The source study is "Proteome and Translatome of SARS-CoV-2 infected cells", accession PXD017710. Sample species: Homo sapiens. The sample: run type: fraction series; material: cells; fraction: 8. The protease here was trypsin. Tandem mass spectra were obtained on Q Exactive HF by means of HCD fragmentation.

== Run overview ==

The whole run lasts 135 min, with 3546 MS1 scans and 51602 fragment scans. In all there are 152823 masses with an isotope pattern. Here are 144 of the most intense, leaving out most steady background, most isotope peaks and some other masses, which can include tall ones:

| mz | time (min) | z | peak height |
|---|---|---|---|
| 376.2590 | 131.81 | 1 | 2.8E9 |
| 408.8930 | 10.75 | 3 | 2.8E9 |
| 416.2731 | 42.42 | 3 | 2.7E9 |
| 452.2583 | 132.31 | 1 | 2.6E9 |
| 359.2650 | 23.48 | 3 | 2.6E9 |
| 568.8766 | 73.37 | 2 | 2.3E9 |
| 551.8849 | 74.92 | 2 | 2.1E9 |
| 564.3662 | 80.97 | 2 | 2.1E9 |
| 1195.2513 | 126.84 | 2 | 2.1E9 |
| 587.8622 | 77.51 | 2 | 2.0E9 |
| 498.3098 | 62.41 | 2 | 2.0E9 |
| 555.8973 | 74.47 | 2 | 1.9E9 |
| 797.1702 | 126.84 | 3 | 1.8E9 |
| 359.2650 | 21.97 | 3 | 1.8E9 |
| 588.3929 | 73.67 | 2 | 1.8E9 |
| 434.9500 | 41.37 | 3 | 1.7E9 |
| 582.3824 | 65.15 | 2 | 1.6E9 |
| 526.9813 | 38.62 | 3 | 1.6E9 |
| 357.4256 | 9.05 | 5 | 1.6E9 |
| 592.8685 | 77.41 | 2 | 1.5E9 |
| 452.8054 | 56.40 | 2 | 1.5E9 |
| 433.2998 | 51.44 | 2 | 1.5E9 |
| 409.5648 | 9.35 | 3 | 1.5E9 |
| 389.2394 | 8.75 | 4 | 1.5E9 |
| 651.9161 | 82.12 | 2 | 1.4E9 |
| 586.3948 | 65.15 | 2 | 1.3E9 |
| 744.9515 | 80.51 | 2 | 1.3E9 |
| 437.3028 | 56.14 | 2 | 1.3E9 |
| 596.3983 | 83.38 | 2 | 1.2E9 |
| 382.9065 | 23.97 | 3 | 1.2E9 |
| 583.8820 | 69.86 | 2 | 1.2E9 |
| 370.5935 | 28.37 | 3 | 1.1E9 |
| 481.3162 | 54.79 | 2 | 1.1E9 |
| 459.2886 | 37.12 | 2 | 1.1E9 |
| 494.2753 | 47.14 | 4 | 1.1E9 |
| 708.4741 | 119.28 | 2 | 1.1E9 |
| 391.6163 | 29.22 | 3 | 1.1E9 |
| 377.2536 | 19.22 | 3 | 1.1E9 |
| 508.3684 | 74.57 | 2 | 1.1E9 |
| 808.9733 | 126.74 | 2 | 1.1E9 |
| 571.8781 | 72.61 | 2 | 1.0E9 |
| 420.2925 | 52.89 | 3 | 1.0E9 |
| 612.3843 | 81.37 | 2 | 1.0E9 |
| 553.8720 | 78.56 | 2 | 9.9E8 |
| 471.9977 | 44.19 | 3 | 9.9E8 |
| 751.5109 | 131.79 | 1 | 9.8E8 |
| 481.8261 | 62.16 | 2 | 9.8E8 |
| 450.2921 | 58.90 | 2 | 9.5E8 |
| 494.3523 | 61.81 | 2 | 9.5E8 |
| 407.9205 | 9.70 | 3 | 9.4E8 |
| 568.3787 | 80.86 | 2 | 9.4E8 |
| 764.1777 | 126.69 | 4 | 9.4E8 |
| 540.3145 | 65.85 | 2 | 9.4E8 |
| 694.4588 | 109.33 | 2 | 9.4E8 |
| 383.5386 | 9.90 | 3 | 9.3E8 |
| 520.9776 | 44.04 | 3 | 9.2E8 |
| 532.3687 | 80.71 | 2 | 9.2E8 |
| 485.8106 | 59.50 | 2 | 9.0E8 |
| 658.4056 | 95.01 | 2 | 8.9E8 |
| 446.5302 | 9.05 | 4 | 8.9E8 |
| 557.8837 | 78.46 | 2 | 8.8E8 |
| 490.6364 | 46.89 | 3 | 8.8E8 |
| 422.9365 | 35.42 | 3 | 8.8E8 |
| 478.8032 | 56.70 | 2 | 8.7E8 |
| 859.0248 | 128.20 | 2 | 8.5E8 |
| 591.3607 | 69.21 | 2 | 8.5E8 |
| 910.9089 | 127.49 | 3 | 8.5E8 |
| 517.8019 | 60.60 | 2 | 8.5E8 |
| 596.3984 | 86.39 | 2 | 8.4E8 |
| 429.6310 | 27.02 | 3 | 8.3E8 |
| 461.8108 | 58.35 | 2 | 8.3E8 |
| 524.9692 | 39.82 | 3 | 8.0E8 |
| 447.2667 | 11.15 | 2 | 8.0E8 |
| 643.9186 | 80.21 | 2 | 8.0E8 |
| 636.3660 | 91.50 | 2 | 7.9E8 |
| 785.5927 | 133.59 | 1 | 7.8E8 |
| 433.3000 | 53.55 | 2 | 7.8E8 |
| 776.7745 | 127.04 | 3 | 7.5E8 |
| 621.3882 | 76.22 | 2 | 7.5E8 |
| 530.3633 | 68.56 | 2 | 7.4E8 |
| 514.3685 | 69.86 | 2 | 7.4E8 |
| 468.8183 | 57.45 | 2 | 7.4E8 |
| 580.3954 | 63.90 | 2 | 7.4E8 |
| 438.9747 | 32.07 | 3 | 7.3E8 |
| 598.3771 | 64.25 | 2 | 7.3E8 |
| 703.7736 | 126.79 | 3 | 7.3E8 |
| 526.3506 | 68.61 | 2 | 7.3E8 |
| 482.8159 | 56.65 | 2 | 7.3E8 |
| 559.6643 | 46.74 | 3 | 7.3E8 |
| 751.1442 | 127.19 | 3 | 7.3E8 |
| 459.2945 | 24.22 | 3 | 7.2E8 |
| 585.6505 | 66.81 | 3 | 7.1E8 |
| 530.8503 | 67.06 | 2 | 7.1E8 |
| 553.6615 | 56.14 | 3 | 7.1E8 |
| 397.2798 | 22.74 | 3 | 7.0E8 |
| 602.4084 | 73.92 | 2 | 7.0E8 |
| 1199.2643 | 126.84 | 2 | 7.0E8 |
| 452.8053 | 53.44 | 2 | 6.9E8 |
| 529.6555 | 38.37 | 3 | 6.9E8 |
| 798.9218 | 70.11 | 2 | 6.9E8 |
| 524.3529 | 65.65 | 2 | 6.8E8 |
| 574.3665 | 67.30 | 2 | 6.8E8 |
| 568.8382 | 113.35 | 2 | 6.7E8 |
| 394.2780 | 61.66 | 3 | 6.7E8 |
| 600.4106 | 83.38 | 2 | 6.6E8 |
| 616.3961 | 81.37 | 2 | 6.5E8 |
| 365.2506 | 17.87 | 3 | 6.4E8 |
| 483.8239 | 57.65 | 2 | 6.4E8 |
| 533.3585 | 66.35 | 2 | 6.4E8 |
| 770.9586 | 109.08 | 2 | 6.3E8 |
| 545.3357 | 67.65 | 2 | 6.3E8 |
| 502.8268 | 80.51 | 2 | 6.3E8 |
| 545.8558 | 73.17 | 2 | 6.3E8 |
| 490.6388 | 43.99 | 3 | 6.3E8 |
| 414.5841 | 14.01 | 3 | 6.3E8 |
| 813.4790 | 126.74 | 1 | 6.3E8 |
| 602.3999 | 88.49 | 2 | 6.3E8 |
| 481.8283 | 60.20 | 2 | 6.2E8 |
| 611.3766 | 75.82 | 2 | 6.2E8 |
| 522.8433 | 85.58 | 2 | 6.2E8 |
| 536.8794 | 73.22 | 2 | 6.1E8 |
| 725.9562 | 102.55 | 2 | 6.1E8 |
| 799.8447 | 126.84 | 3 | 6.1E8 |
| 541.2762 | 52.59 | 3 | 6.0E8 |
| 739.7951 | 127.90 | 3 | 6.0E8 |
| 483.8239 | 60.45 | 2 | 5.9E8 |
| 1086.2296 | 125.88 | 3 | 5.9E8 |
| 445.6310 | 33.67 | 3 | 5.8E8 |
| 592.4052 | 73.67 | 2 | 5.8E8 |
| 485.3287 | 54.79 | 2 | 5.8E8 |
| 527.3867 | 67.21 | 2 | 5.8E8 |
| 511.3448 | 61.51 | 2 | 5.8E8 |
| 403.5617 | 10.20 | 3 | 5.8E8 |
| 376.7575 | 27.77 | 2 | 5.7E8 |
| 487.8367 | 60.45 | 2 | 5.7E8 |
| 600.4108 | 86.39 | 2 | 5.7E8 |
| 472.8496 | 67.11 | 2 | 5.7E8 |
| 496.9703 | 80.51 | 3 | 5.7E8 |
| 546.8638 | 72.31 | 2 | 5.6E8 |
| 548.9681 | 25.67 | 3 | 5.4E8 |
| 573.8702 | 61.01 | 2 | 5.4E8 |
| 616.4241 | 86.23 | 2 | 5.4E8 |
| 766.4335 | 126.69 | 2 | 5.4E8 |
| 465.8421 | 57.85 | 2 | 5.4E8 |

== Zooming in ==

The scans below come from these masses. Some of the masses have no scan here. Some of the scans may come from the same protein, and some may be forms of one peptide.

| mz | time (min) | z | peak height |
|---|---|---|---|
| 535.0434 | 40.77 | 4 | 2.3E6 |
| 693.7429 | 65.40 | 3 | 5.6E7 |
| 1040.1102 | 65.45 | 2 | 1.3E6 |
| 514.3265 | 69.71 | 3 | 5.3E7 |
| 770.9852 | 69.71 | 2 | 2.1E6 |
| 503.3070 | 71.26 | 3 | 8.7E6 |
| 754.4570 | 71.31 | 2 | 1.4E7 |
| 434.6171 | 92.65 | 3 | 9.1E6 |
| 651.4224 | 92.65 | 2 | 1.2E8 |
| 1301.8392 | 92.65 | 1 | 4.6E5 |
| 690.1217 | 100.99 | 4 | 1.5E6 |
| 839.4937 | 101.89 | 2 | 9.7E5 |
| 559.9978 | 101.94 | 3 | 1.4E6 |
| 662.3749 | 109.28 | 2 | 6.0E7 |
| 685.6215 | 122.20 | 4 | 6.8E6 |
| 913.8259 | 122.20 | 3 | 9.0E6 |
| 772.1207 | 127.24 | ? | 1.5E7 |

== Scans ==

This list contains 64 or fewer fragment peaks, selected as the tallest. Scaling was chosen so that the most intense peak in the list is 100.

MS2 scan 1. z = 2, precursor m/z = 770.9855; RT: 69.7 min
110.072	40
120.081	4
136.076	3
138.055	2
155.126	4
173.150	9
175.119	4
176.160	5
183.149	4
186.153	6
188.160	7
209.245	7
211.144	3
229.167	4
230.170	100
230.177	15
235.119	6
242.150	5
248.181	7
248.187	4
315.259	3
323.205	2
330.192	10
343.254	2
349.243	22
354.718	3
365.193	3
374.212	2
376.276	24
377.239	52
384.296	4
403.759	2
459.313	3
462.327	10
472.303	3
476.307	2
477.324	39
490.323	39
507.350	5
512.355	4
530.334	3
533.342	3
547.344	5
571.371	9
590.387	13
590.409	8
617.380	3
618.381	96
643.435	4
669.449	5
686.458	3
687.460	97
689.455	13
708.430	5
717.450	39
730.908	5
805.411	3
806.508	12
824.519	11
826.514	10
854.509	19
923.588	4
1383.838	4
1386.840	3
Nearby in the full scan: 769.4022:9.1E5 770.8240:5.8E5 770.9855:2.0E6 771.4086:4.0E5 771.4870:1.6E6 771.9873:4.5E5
Labelled peaks: 376.276 is y1, 477.324 is y2, 590.409 is y3, 687.460 is y4, 824.519 is y5, 923.588 is y6, 377.239 is b1, 490.323 is b2, 618.381 is b3, 717.450 is b4, 854.509 is b5, 459.313 is y2-18, 669.449 is y4-18, 806.508 is y5-18, 403.759 is y5-18^2, 349.243 is a1, 462.327 is a2, 590.387 is a3, 689.455 is a4, 826.514 is a5, 183.149 is PI-28 internal, 211.144 is PI internal, 235.119 is HP internal, 242.150 is IQ internal, 365.193 is QVH internal, 110.072 is imm H, 120.081 is imm F, 230.170 is whole tag
Best candidate: (+229.16)-FIQVHPITK(+229.16)
ID confidence: 99%
From: RNA-binding protein 12 (RBM12, Q9NTZ6)

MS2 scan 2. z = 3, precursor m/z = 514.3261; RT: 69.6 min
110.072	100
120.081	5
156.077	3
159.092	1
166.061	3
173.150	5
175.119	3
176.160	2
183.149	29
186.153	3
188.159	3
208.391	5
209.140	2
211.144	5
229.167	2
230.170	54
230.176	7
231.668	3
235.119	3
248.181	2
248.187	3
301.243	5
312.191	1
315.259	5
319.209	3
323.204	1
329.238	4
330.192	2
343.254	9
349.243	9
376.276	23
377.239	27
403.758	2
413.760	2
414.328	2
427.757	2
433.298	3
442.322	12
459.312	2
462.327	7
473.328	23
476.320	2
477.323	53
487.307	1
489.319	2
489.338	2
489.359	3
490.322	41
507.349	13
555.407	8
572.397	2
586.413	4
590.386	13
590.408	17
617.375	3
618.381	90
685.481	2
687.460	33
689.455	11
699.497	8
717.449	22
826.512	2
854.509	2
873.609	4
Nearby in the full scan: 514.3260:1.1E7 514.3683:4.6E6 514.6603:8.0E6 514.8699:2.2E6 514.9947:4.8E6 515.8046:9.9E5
Same neutral mass as scan 1, in a different charge state and at about the same time. Recurring here: that scan's b2, b3, b4, b5, y1, y2, y3 and y4.
Labelled peaks: 376.276 is y1, 477.323 is y2, 590.408 is y3, 687.460 is y4, 377.239 is b1, 490.322 is b2, 618.381 is b3, 717.449 is b4, 854.509 is b5, 427.757 is b5^2, 459.312 is y2-18, 572.397 is y3-18, 403.758 is y5-18^2, 349.243 is a1, 462.327 is a2, 590.386 is a3, 689.455 is a4, 826.512 is a5, 183.149 is PI-28 internal, 211.144 is PI internal, 235.119 is HP internal, 312.191 is PIT internal, 110.072 is imm H, 120.081 is imm F, 230.170 is whole tag
Best candidate: (+229.16)-FIQVHPITK(+229.16)
ID confidence: 99%
From: RNA-binding protein 12 (RBM12, Q9NTZ6)

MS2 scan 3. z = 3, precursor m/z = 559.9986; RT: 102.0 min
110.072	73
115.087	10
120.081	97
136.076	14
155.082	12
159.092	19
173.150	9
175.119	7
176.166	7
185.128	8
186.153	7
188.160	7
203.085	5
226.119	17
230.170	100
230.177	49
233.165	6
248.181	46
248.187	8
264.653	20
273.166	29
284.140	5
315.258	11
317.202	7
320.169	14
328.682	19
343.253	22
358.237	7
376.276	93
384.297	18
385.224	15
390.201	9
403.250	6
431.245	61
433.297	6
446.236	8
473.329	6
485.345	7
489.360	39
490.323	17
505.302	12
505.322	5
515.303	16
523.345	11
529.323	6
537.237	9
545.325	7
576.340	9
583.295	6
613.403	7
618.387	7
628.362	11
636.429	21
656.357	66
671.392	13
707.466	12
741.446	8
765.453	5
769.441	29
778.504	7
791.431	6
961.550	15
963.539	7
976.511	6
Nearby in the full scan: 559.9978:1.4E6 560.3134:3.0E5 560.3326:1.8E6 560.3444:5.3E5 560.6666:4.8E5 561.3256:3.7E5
Labelled peaks: 376.276 is y1, 489.360 is y2, 636.429 is y3, 707.466 is y4, 778.504 is y5, 317.202 is b1, 431.245 is b2, 656.357 is b4, 769.441 is b5, 403.250 is a2, 628.362 is a4, 741.446 is a5, 120.081 is imm F, 230.170 is whole tag
Best candidate: (+229.16)-SNPQLMAAFIK(+229.16)
ID confidence: 99%
From: CREB-binding protein (CREBBP, Q92793)

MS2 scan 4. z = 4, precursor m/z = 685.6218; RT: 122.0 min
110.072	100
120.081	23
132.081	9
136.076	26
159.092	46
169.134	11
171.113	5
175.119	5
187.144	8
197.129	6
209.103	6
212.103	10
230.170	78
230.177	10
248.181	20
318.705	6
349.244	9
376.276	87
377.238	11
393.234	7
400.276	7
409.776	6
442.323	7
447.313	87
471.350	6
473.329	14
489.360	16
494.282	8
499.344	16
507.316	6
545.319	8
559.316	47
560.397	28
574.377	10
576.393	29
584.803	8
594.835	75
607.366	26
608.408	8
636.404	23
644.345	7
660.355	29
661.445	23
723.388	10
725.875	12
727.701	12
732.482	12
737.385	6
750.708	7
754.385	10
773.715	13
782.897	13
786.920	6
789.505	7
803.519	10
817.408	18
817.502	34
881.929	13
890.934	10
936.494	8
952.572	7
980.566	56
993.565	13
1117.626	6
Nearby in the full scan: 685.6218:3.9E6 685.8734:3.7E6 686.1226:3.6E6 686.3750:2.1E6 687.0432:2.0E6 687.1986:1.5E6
Labelled peaks: 376.276 is y1, 447.313 is y2, 560.397 is y3, 661.445 is y4, 789.505 is y5, 393.234 is b1, 494.282 is b2, 607.366 is b3, 817.502 is b5, 980.566 is b6, 1117.626 is b7, 559.316 is b7^2, 594.835 is b8^2, 660.355 is b9^2, 725.875 is b10^2, 754.385 is b11^2, 782.897 is b12^2, 890.934 is b14^2, 817.408 is b13-18^2, 881.929 is b14-18^2, 952.572 is a6, 171.113 is VA internal, 209.103 is HA internal, 110.072 is imm H, 136.076 is imm Y, 230.170 is whole tag
Best candidate: (+229.16)-YTLPLYHAMMGGSEVAQTLAK(+229.16)
ID confidence: 99%
From: Aminopeptidase B (RNPEP, Q9H4A4)

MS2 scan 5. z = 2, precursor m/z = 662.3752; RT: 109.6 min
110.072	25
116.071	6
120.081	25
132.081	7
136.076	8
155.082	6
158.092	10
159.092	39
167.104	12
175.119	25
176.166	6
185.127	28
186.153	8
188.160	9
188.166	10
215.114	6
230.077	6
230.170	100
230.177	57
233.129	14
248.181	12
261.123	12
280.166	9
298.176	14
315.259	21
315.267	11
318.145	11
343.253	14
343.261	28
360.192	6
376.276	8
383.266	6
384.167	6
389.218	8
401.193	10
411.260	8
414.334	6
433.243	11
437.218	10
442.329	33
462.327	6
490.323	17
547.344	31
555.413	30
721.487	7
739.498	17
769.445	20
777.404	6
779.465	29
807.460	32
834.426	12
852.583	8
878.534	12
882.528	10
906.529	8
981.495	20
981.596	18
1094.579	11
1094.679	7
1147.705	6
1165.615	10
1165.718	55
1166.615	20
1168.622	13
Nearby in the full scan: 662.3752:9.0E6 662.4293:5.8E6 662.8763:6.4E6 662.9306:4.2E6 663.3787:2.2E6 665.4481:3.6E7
Labelled peaks: 175.119 is y1, 777.404 is y6, 834.426 is y7, 981.495 is y8, 343.253 is b1, 490.323 is b2, 547.344 is b3, 807.460 is b5, 906.529 is b6, 158.092 is y1-17, 215.114 is y2-17, 401.193 is y3-17, 315.259 is a1, 462.327 is a2, 779.465 is a5, 878.534 is a6, 318.145 is GPY internal, 360.192 is PYV internal, 120.081 is imm F, 136.076 is imm Y, 159.092 is imm W, 230.170 is whole tag
Best candidate: (+229.16)-LFGPYVWGR
ID confidence: 99%
From: Aminopeptidase B (RNPEP, Q9H4A4)

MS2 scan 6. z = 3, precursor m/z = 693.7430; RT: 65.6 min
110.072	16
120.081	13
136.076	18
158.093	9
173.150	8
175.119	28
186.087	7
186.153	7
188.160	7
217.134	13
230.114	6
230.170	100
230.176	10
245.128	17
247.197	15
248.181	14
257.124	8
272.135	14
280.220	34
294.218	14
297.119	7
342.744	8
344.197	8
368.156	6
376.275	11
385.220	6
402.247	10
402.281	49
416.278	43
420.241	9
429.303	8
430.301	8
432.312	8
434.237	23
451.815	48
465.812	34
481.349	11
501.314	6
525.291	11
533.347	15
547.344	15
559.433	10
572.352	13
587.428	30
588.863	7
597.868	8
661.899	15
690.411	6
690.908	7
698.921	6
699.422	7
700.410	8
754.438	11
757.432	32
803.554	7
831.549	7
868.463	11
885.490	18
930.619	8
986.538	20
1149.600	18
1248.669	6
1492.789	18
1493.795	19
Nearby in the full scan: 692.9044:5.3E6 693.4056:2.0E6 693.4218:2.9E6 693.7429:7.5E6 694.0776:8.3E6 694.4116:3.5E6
Labelled peaks: 175.119 is y1, 402.247 is y3, 501.314 is y4, 572.352 is y5, 700.410 is y6, 757.432 is y7, 885.490 is y8, 986.538 is y9, 1149.600 is y10, 1248.669 is y11, 1492.789 is y13, 587.428 is b1, 294.218 is b1^2, 342.744 is b2^2, 831.549 is b3, 416.278 is b3^2, 930.619 is b4, 465.812 is b4^2, 547.344 is b5^2, 597.868 is b6^2, 661.899 is b7^2, 690.411 is b8^2, 754.438 is b9^2, 158.093 is y1-17, 272.135 is y2-17, 385.220 is y3-17, 868.463 is y8-17, 588.863 is b6-18^2, 559.433 is a1, 803.554 is a3, 186.087 is QG internal, 217.134 is PF-28 internal, 230.114 is TQ internal, 245.128 is PF internal, 257.124 is GQA internal, 344.197 is PFV internal, 120.081 is imm F, 136.076 is imm Y, 230.170 is whole tag, 690.908 is b8^2 iso1, 1493.795 is y13 iso1
Best candidate: (+229.16)-K(+229.16)PFVYTQGQAVLNR
ID confidence: 99%
From: Aminopeptidase B (RNPEP, Q9H4A4)

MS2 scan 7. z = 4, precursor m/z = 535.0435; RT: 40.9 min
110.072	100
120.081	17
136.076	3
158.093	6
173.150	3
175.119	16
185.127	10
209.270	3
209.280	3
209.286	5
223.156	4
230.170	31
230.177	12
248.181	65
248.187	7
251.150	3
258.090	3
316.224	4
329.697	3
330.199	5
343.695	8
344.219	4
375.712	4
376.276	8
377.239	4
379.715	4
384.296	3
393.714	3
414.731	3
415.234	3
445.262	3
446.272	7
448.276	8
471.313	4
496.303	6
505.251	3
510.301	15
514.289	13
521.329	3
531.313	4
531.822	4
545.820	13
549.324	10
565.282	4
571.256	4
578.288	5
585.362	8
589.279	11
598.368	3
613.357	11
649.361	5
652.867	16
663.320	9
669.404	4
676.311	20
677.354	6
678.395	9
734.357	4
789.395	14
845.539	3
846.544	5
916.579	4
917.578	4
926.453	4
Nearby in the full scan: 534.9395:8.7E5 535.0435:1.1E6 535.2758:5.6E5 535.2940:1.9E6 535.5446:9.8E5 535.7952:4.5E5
Labelled peaks: 175.119 is y1, 505.251 is y4, 663.320 is y6, 734.357 is y7, 446.272 is b6^2, 510.301 is b7^2, 545.820 is b8^2, 652.867 is b10^2, 158.093 is y1-17, 110.072 is imm H, 120.081 is imm F, 230.170 is whole tag
Best candidate: (+229.16)-RPLHSAQAVDVASAS(-18.01)NFR
ID confidence: 30%
Other contenders: (+229.16)-RPLHSAQAVDVAS(-18.01)ASNFR [10%]; something else [60%]
From: Aminopeptidase B (RNPEP, Q9H4A4), if the peptide is right

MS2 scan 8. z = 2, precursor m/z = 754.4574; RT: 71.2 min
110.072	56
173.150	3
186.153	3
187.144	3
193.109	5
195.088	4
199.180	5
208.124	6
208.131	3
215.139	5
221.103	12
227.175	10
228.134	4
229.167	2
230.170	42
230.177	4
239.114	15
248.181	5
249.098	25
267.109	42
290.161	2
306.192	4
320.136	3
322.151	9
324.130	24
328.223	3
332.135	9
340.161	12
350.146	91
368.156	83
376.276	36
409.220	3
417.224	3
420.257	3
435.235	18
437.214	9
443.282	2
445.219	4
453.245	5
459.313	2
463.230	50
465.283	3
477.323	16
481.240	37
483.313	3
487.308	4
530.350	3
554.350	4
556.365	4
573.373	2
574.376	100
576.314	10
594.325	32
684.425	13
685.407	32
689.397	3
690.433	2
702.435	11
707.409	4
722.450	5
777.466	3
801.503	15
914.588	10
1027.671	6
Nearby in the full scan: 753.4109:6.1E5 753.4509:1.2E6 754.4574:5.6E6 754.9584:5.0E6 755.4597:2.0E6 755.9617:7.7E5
Labelled peaks: 376.276 is y1, 477.323 is y2, 574.376 is y3, 702.435 is y4, 801.503 is y5, 914.588 is y6, 1027.671 is y7, 267.109 is b2, 368.156 is b3, 481.240 is b4, 594.325 is b5, 707.409 is b6, 459.313 is y2-18, 556.365 is y3-18, 684.425 is y4-18, 685.407 is y4-17, 249.098 is b2-18, 350.146 is b3-18, 463.230 is b4-18, 576.314 is b5-18, 689.397 is b6-18, 239.114 is a2, 340.161 is a3, 453.245 is a4, 187.144 is TI-28 internal, 199.180 is IL-28 internal, 215.139 is TI internal, 227.175 is IL internal, 228.134 is VQ internal, 328.223 is TIL internal, 465.283 is HTIL internal, 110.072 is imm H, 230.170 is whole tag
Best candidate: (+42.01)-SHTILLVQPTK(+229.16)
ID confidence: 99%
From: Enhancer of rudimentary homolog (ERH, P84090)

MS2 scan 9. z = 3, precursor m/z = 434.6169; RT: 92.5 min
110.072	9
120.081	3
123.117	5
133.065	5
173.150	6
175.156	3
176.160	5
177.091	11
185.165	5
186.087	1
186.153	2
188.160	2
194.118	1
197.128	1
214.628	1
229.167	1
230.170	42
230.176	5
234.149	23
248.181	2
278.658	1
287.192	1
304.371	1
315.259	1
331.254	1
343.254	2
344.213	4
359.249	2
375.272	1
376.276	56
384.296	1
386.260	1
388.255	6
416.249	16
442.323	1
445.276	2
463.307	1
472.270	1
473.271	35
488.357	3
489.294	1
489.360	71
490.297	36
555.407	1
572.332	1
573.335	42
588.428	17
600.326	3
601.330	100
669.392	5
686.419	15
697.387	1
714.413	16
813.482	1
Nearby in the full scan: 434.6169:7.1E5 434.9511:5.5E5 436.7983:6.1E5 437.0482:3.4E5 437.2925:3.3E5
Labelled peaks: 376.276 is y1, 489.360 is y2, 588.428 is y3, 416.249 is b1, 473.271 is b2, 601.330 is b3, 714.413 is b4, 813.482 is b5, 359.249 is y1-17, 697.387 is b4-17, 388.255 is a1, 445.276 is a2, 573.335 is a3, 686.419 is a4, 186.087 is GQ internal, 230.170 is whole tag
Best candidate: (+229.16)-WGQIVLK(+229.16)
ID confidence: 98%
From: Aminopeptidase B (RNPEP, Q9H4A4)

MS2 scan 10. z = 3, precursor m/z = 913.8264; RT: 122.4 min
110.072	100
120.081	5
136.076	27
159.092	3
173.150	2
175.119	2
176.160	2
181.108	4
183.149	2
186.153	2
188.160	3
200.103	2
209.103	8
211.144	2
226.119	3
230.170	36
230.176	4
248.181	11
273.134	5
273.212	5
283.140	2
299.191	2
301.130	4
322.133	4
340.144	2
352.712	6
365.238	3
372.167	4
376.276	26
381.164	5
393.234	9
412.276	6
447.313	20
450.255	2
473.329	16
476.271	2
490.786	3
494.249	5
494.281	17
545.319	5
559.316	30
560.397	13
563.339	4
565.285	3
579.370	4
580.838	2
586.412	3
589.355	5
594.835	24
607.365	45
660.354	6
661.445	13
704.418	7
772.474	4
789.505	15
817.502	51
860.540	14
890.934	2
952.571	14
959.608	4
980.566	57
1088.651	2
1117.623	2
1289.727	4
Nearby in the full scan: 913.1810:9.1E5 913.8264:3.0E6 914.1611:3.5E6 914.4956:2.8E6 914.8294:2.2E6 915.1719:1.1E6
The same neutral mass as scan 4, at another charge and at about the same time. The peaks in common include scan 4's b8^2, b9^2, b14^2, y1, y2, y3, y4 and y5.
Labelled peaks: 376.276 is y1, 447.313 is y2, 560.397 is y3, 661.445 is y4, 789.505 is y5, 860.540 is y6, 959.608 is y7, 1088.651 is y8, 1289.727 is y11, 393.234 is b1, 494.281 is b2, 607.365 is b3, 704.418 is b4, 817.502 is b5, 980.566 is b6, 1117.623 is b7, 559.316 is b7^2, 594.835 is b8^2, 660.354 is b9^2, 890.934 is b14^2, 772.474 is y5-17, 476.271 is b2-18, 589.355 is b3-18, 365.238 is a1, 579.370 is a3, 952.571 is a6, 181.108 is HA-28 internal, 183.149 is LP-28 internal, 200.103 is AQ internal, 209.103 is HA internal, 211.144 is LP internal, 273.134 is YH-28 internal, 301.130 is YH internal, 340.144 is HAM internal, 372.167 is YHA internal, 110.072 is imm H, 136.076 is imm Y, 230.170 is whole tag
Best candidate: (+229.16)-YTLPLYHAMMGGSEVAQTLAK(+229.16)
ID confidence: 99%
From: Aminopeptidase B (RNPEP, Q9H4A4)

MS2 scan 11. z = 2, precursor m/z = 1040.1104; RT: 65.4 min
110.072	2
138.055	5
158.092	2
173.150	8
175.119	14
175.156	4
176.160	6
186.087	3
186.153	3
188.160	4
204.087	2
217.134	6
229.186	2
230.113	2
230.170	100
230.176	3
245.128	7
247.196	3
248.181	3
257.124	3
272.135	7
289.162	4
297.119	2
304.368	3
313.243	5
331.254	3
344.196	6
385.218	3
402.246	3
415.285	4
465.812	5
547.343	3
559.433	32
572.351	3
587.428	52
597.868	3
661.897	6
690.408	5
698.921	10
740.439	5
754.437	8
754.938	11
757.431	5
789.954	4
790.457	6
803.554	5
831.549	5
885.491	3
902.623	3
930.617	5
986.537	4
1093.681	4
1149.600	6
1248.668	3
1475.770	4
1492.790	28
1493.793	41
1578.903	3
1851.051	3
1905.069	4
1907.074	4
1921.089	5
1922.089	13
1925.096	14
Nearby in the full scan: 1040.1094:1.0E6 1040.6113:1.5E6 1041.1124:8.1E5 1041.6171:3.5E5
The same neutral mass as scan 6, at another charge and at about the same time. Shared peaks include scan 6's y3, y5, y7, y8, y9, y10, y11 and y13.
Labelled peaks: 175.119 is y1, 289.162 is y2, 402.246 is y3, 572.351 is y5, 757.431 is y7, 885.491 is y8, 986.537 is y9, 1149.600 is y10, 1248.668 is y11, 1492.790 is y13, 587.428 is b1, 831.549 is b3, 930.617 is b4, 1093.681 is b5, 661.897 is b7^2, 690.408 is b8^2, 754.437 is b9^2, 1578.903 is b10, 789.954 is b10^2, 158.092 is y1-17, 272.135 is y2-17, 385.218 is y3-17, 1475.770 is y13-17, 559.433 is a1, 803.554 is a3, 902.623 is a4, 186.087 is QG internal, 217.134 is PF-28 internal, 230.113 is TQ internal, 245.128 is PF internal, 257.124 is GQA internal, 344.196 is PFV internal, 230.170 is whole tag, 754.938 is b9^2 iso1, 790.457 is b10^2 iso1, 1493.793 is y13 iso1
Best candidate: (+229.16)-K(+229.16)PFVYTQGQAVLNR
ID confidence: 99%
From: Aminopeptidase B (RNPEP, Q9H4A4)

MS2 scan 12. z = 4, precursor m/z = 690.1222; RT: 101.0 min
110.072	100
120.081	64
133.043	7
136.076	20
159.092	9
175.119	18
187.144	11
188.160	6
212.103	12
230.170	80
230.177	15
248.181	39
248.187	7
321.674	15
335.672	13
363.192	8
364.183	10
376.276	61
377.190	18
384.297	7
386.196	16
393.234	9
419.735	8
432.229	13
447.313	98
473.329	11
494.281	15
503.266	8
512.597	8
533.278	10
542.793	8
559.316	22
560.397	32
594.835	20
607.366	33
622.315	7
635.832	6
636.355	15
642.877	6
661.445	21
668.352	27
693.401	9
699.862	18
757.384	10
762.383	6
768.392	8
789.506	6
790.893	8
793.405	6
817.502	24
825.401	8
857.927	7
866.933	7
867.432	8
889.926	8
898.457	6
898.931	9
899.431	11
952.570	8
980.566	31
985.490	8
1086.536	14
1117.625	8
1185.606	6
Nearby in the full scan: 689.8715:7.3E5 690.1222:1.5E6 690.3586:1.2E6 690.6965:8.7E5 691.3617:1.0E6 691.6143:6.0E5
Labelled peaks: 376.276 is y1, 447.313 is y2, 560.397 is y3, 661.445 is y4, 789.506 is y5, 393.234 is b1, 494.281 is b2, 607.366 is b3, 817.502 is b5, 980.566 is b6, 1117.625 is b7, 559.316 is b7^2, 594.835 is b8^2, 668.352 is b9^2, 762.383 is b11^2, 790.893 is b12^2, 898.931 is b14^2, 636.355 is y11-18^2, 825.401 is b13-18^2, 889.926 is b14-18^2, 952.570 is a6, 110.072 is imm H, 136.076 is imm Y, 230.170 is whole tag, 899.431 is b14^2 iso1
Best candidate: (+229.16)-YTLPLYHAM(+15.99)MGGSEVAQTLAK(+229.16) isolated at M+2
ID confidence: 95%
From: Aminopeptidase B (RNPEP, Q9H4A4)

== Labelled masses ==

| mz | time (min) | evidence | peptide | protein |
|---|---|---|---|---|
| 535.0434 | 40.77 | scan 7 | (+229.16)-RPLHSAQAVDVASAS(-18.01)NFR (only a guess) | RNPEP, if the peptide is right |
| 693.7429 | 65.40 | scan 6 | (+229.16)-K(+229.16)PFVYTQGQAVLNR | RNPEP |
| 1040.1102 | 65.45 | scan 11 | (+229.16)-K(+229.16)PFVYTQGQAVLNR | RNPEP |
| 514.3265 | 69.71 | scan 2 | (+229.16)-FIQVHPITK(+229.16) | RBM12 |
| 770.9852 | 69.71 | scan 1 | (+229.16)-FIQVHPITK(+229.16) | RBM12 |
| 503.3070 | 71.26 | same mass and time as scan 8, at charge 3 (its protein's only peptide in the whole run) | (+42.01)-SHTILLVQPTK(+229.16) | ERH (rests on one peptide) |
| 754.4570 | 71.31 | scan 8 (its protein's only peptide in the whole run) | (+42.01)-SHTILLVQPTK(+229.16) | ERH (rests on one peptide) |
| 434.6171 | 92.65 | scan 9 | (+229.16)-WGQIVLK(+229.16) | RNPEP |
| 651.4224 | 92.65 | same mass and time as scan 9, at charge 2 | (+229.16)-WGQIVLK(+229.16) | RNPEP |
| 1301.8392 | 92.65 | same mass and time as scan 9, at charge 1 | (+229.16)-WGQIVLK(+229.16) | RNPEP |
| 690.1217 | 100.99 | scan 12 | (+229.16)-YTLPLYHAM(+15.99)MGGSEVAQTLAK(+229.16) isolated at M+2 | RNPEP |
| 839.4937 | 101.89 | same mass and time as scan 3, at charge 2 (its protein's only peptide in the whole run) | (+229.16)-SNPQLMAAFIK(+229.16) | CREBBP (rests on one peptide) |
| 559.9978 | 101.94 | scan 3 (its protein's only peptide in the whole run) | (+229.16)-SNPQLMAAFIK(+229.16) | CREBBP (rests on one peptide) |
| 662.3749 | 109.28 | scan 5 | (+229.16)-LFGPYVWGR | RNPEP |
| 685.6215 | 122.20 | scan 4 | (+229.16)-YTLPLYHAMMGGSEVAQTLAK(+229.16) | RNPEP |
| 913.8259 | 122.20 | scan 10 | (+229.16)-YTLPLYHAMMGGSEVAQTLAK(+229.16) | RNPEP |
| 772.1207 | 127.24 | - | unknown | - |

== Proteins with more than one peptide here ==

- Scans 4, 5, 6, 9, 10, 11 and 12: 4 peptides of Aminopeptidase B (RNPEP, Q9H4A4). These scans cover residues 163-176, 277-285, 575-581 and 603-623 of its 650 residues. Scan 7 may belong here too.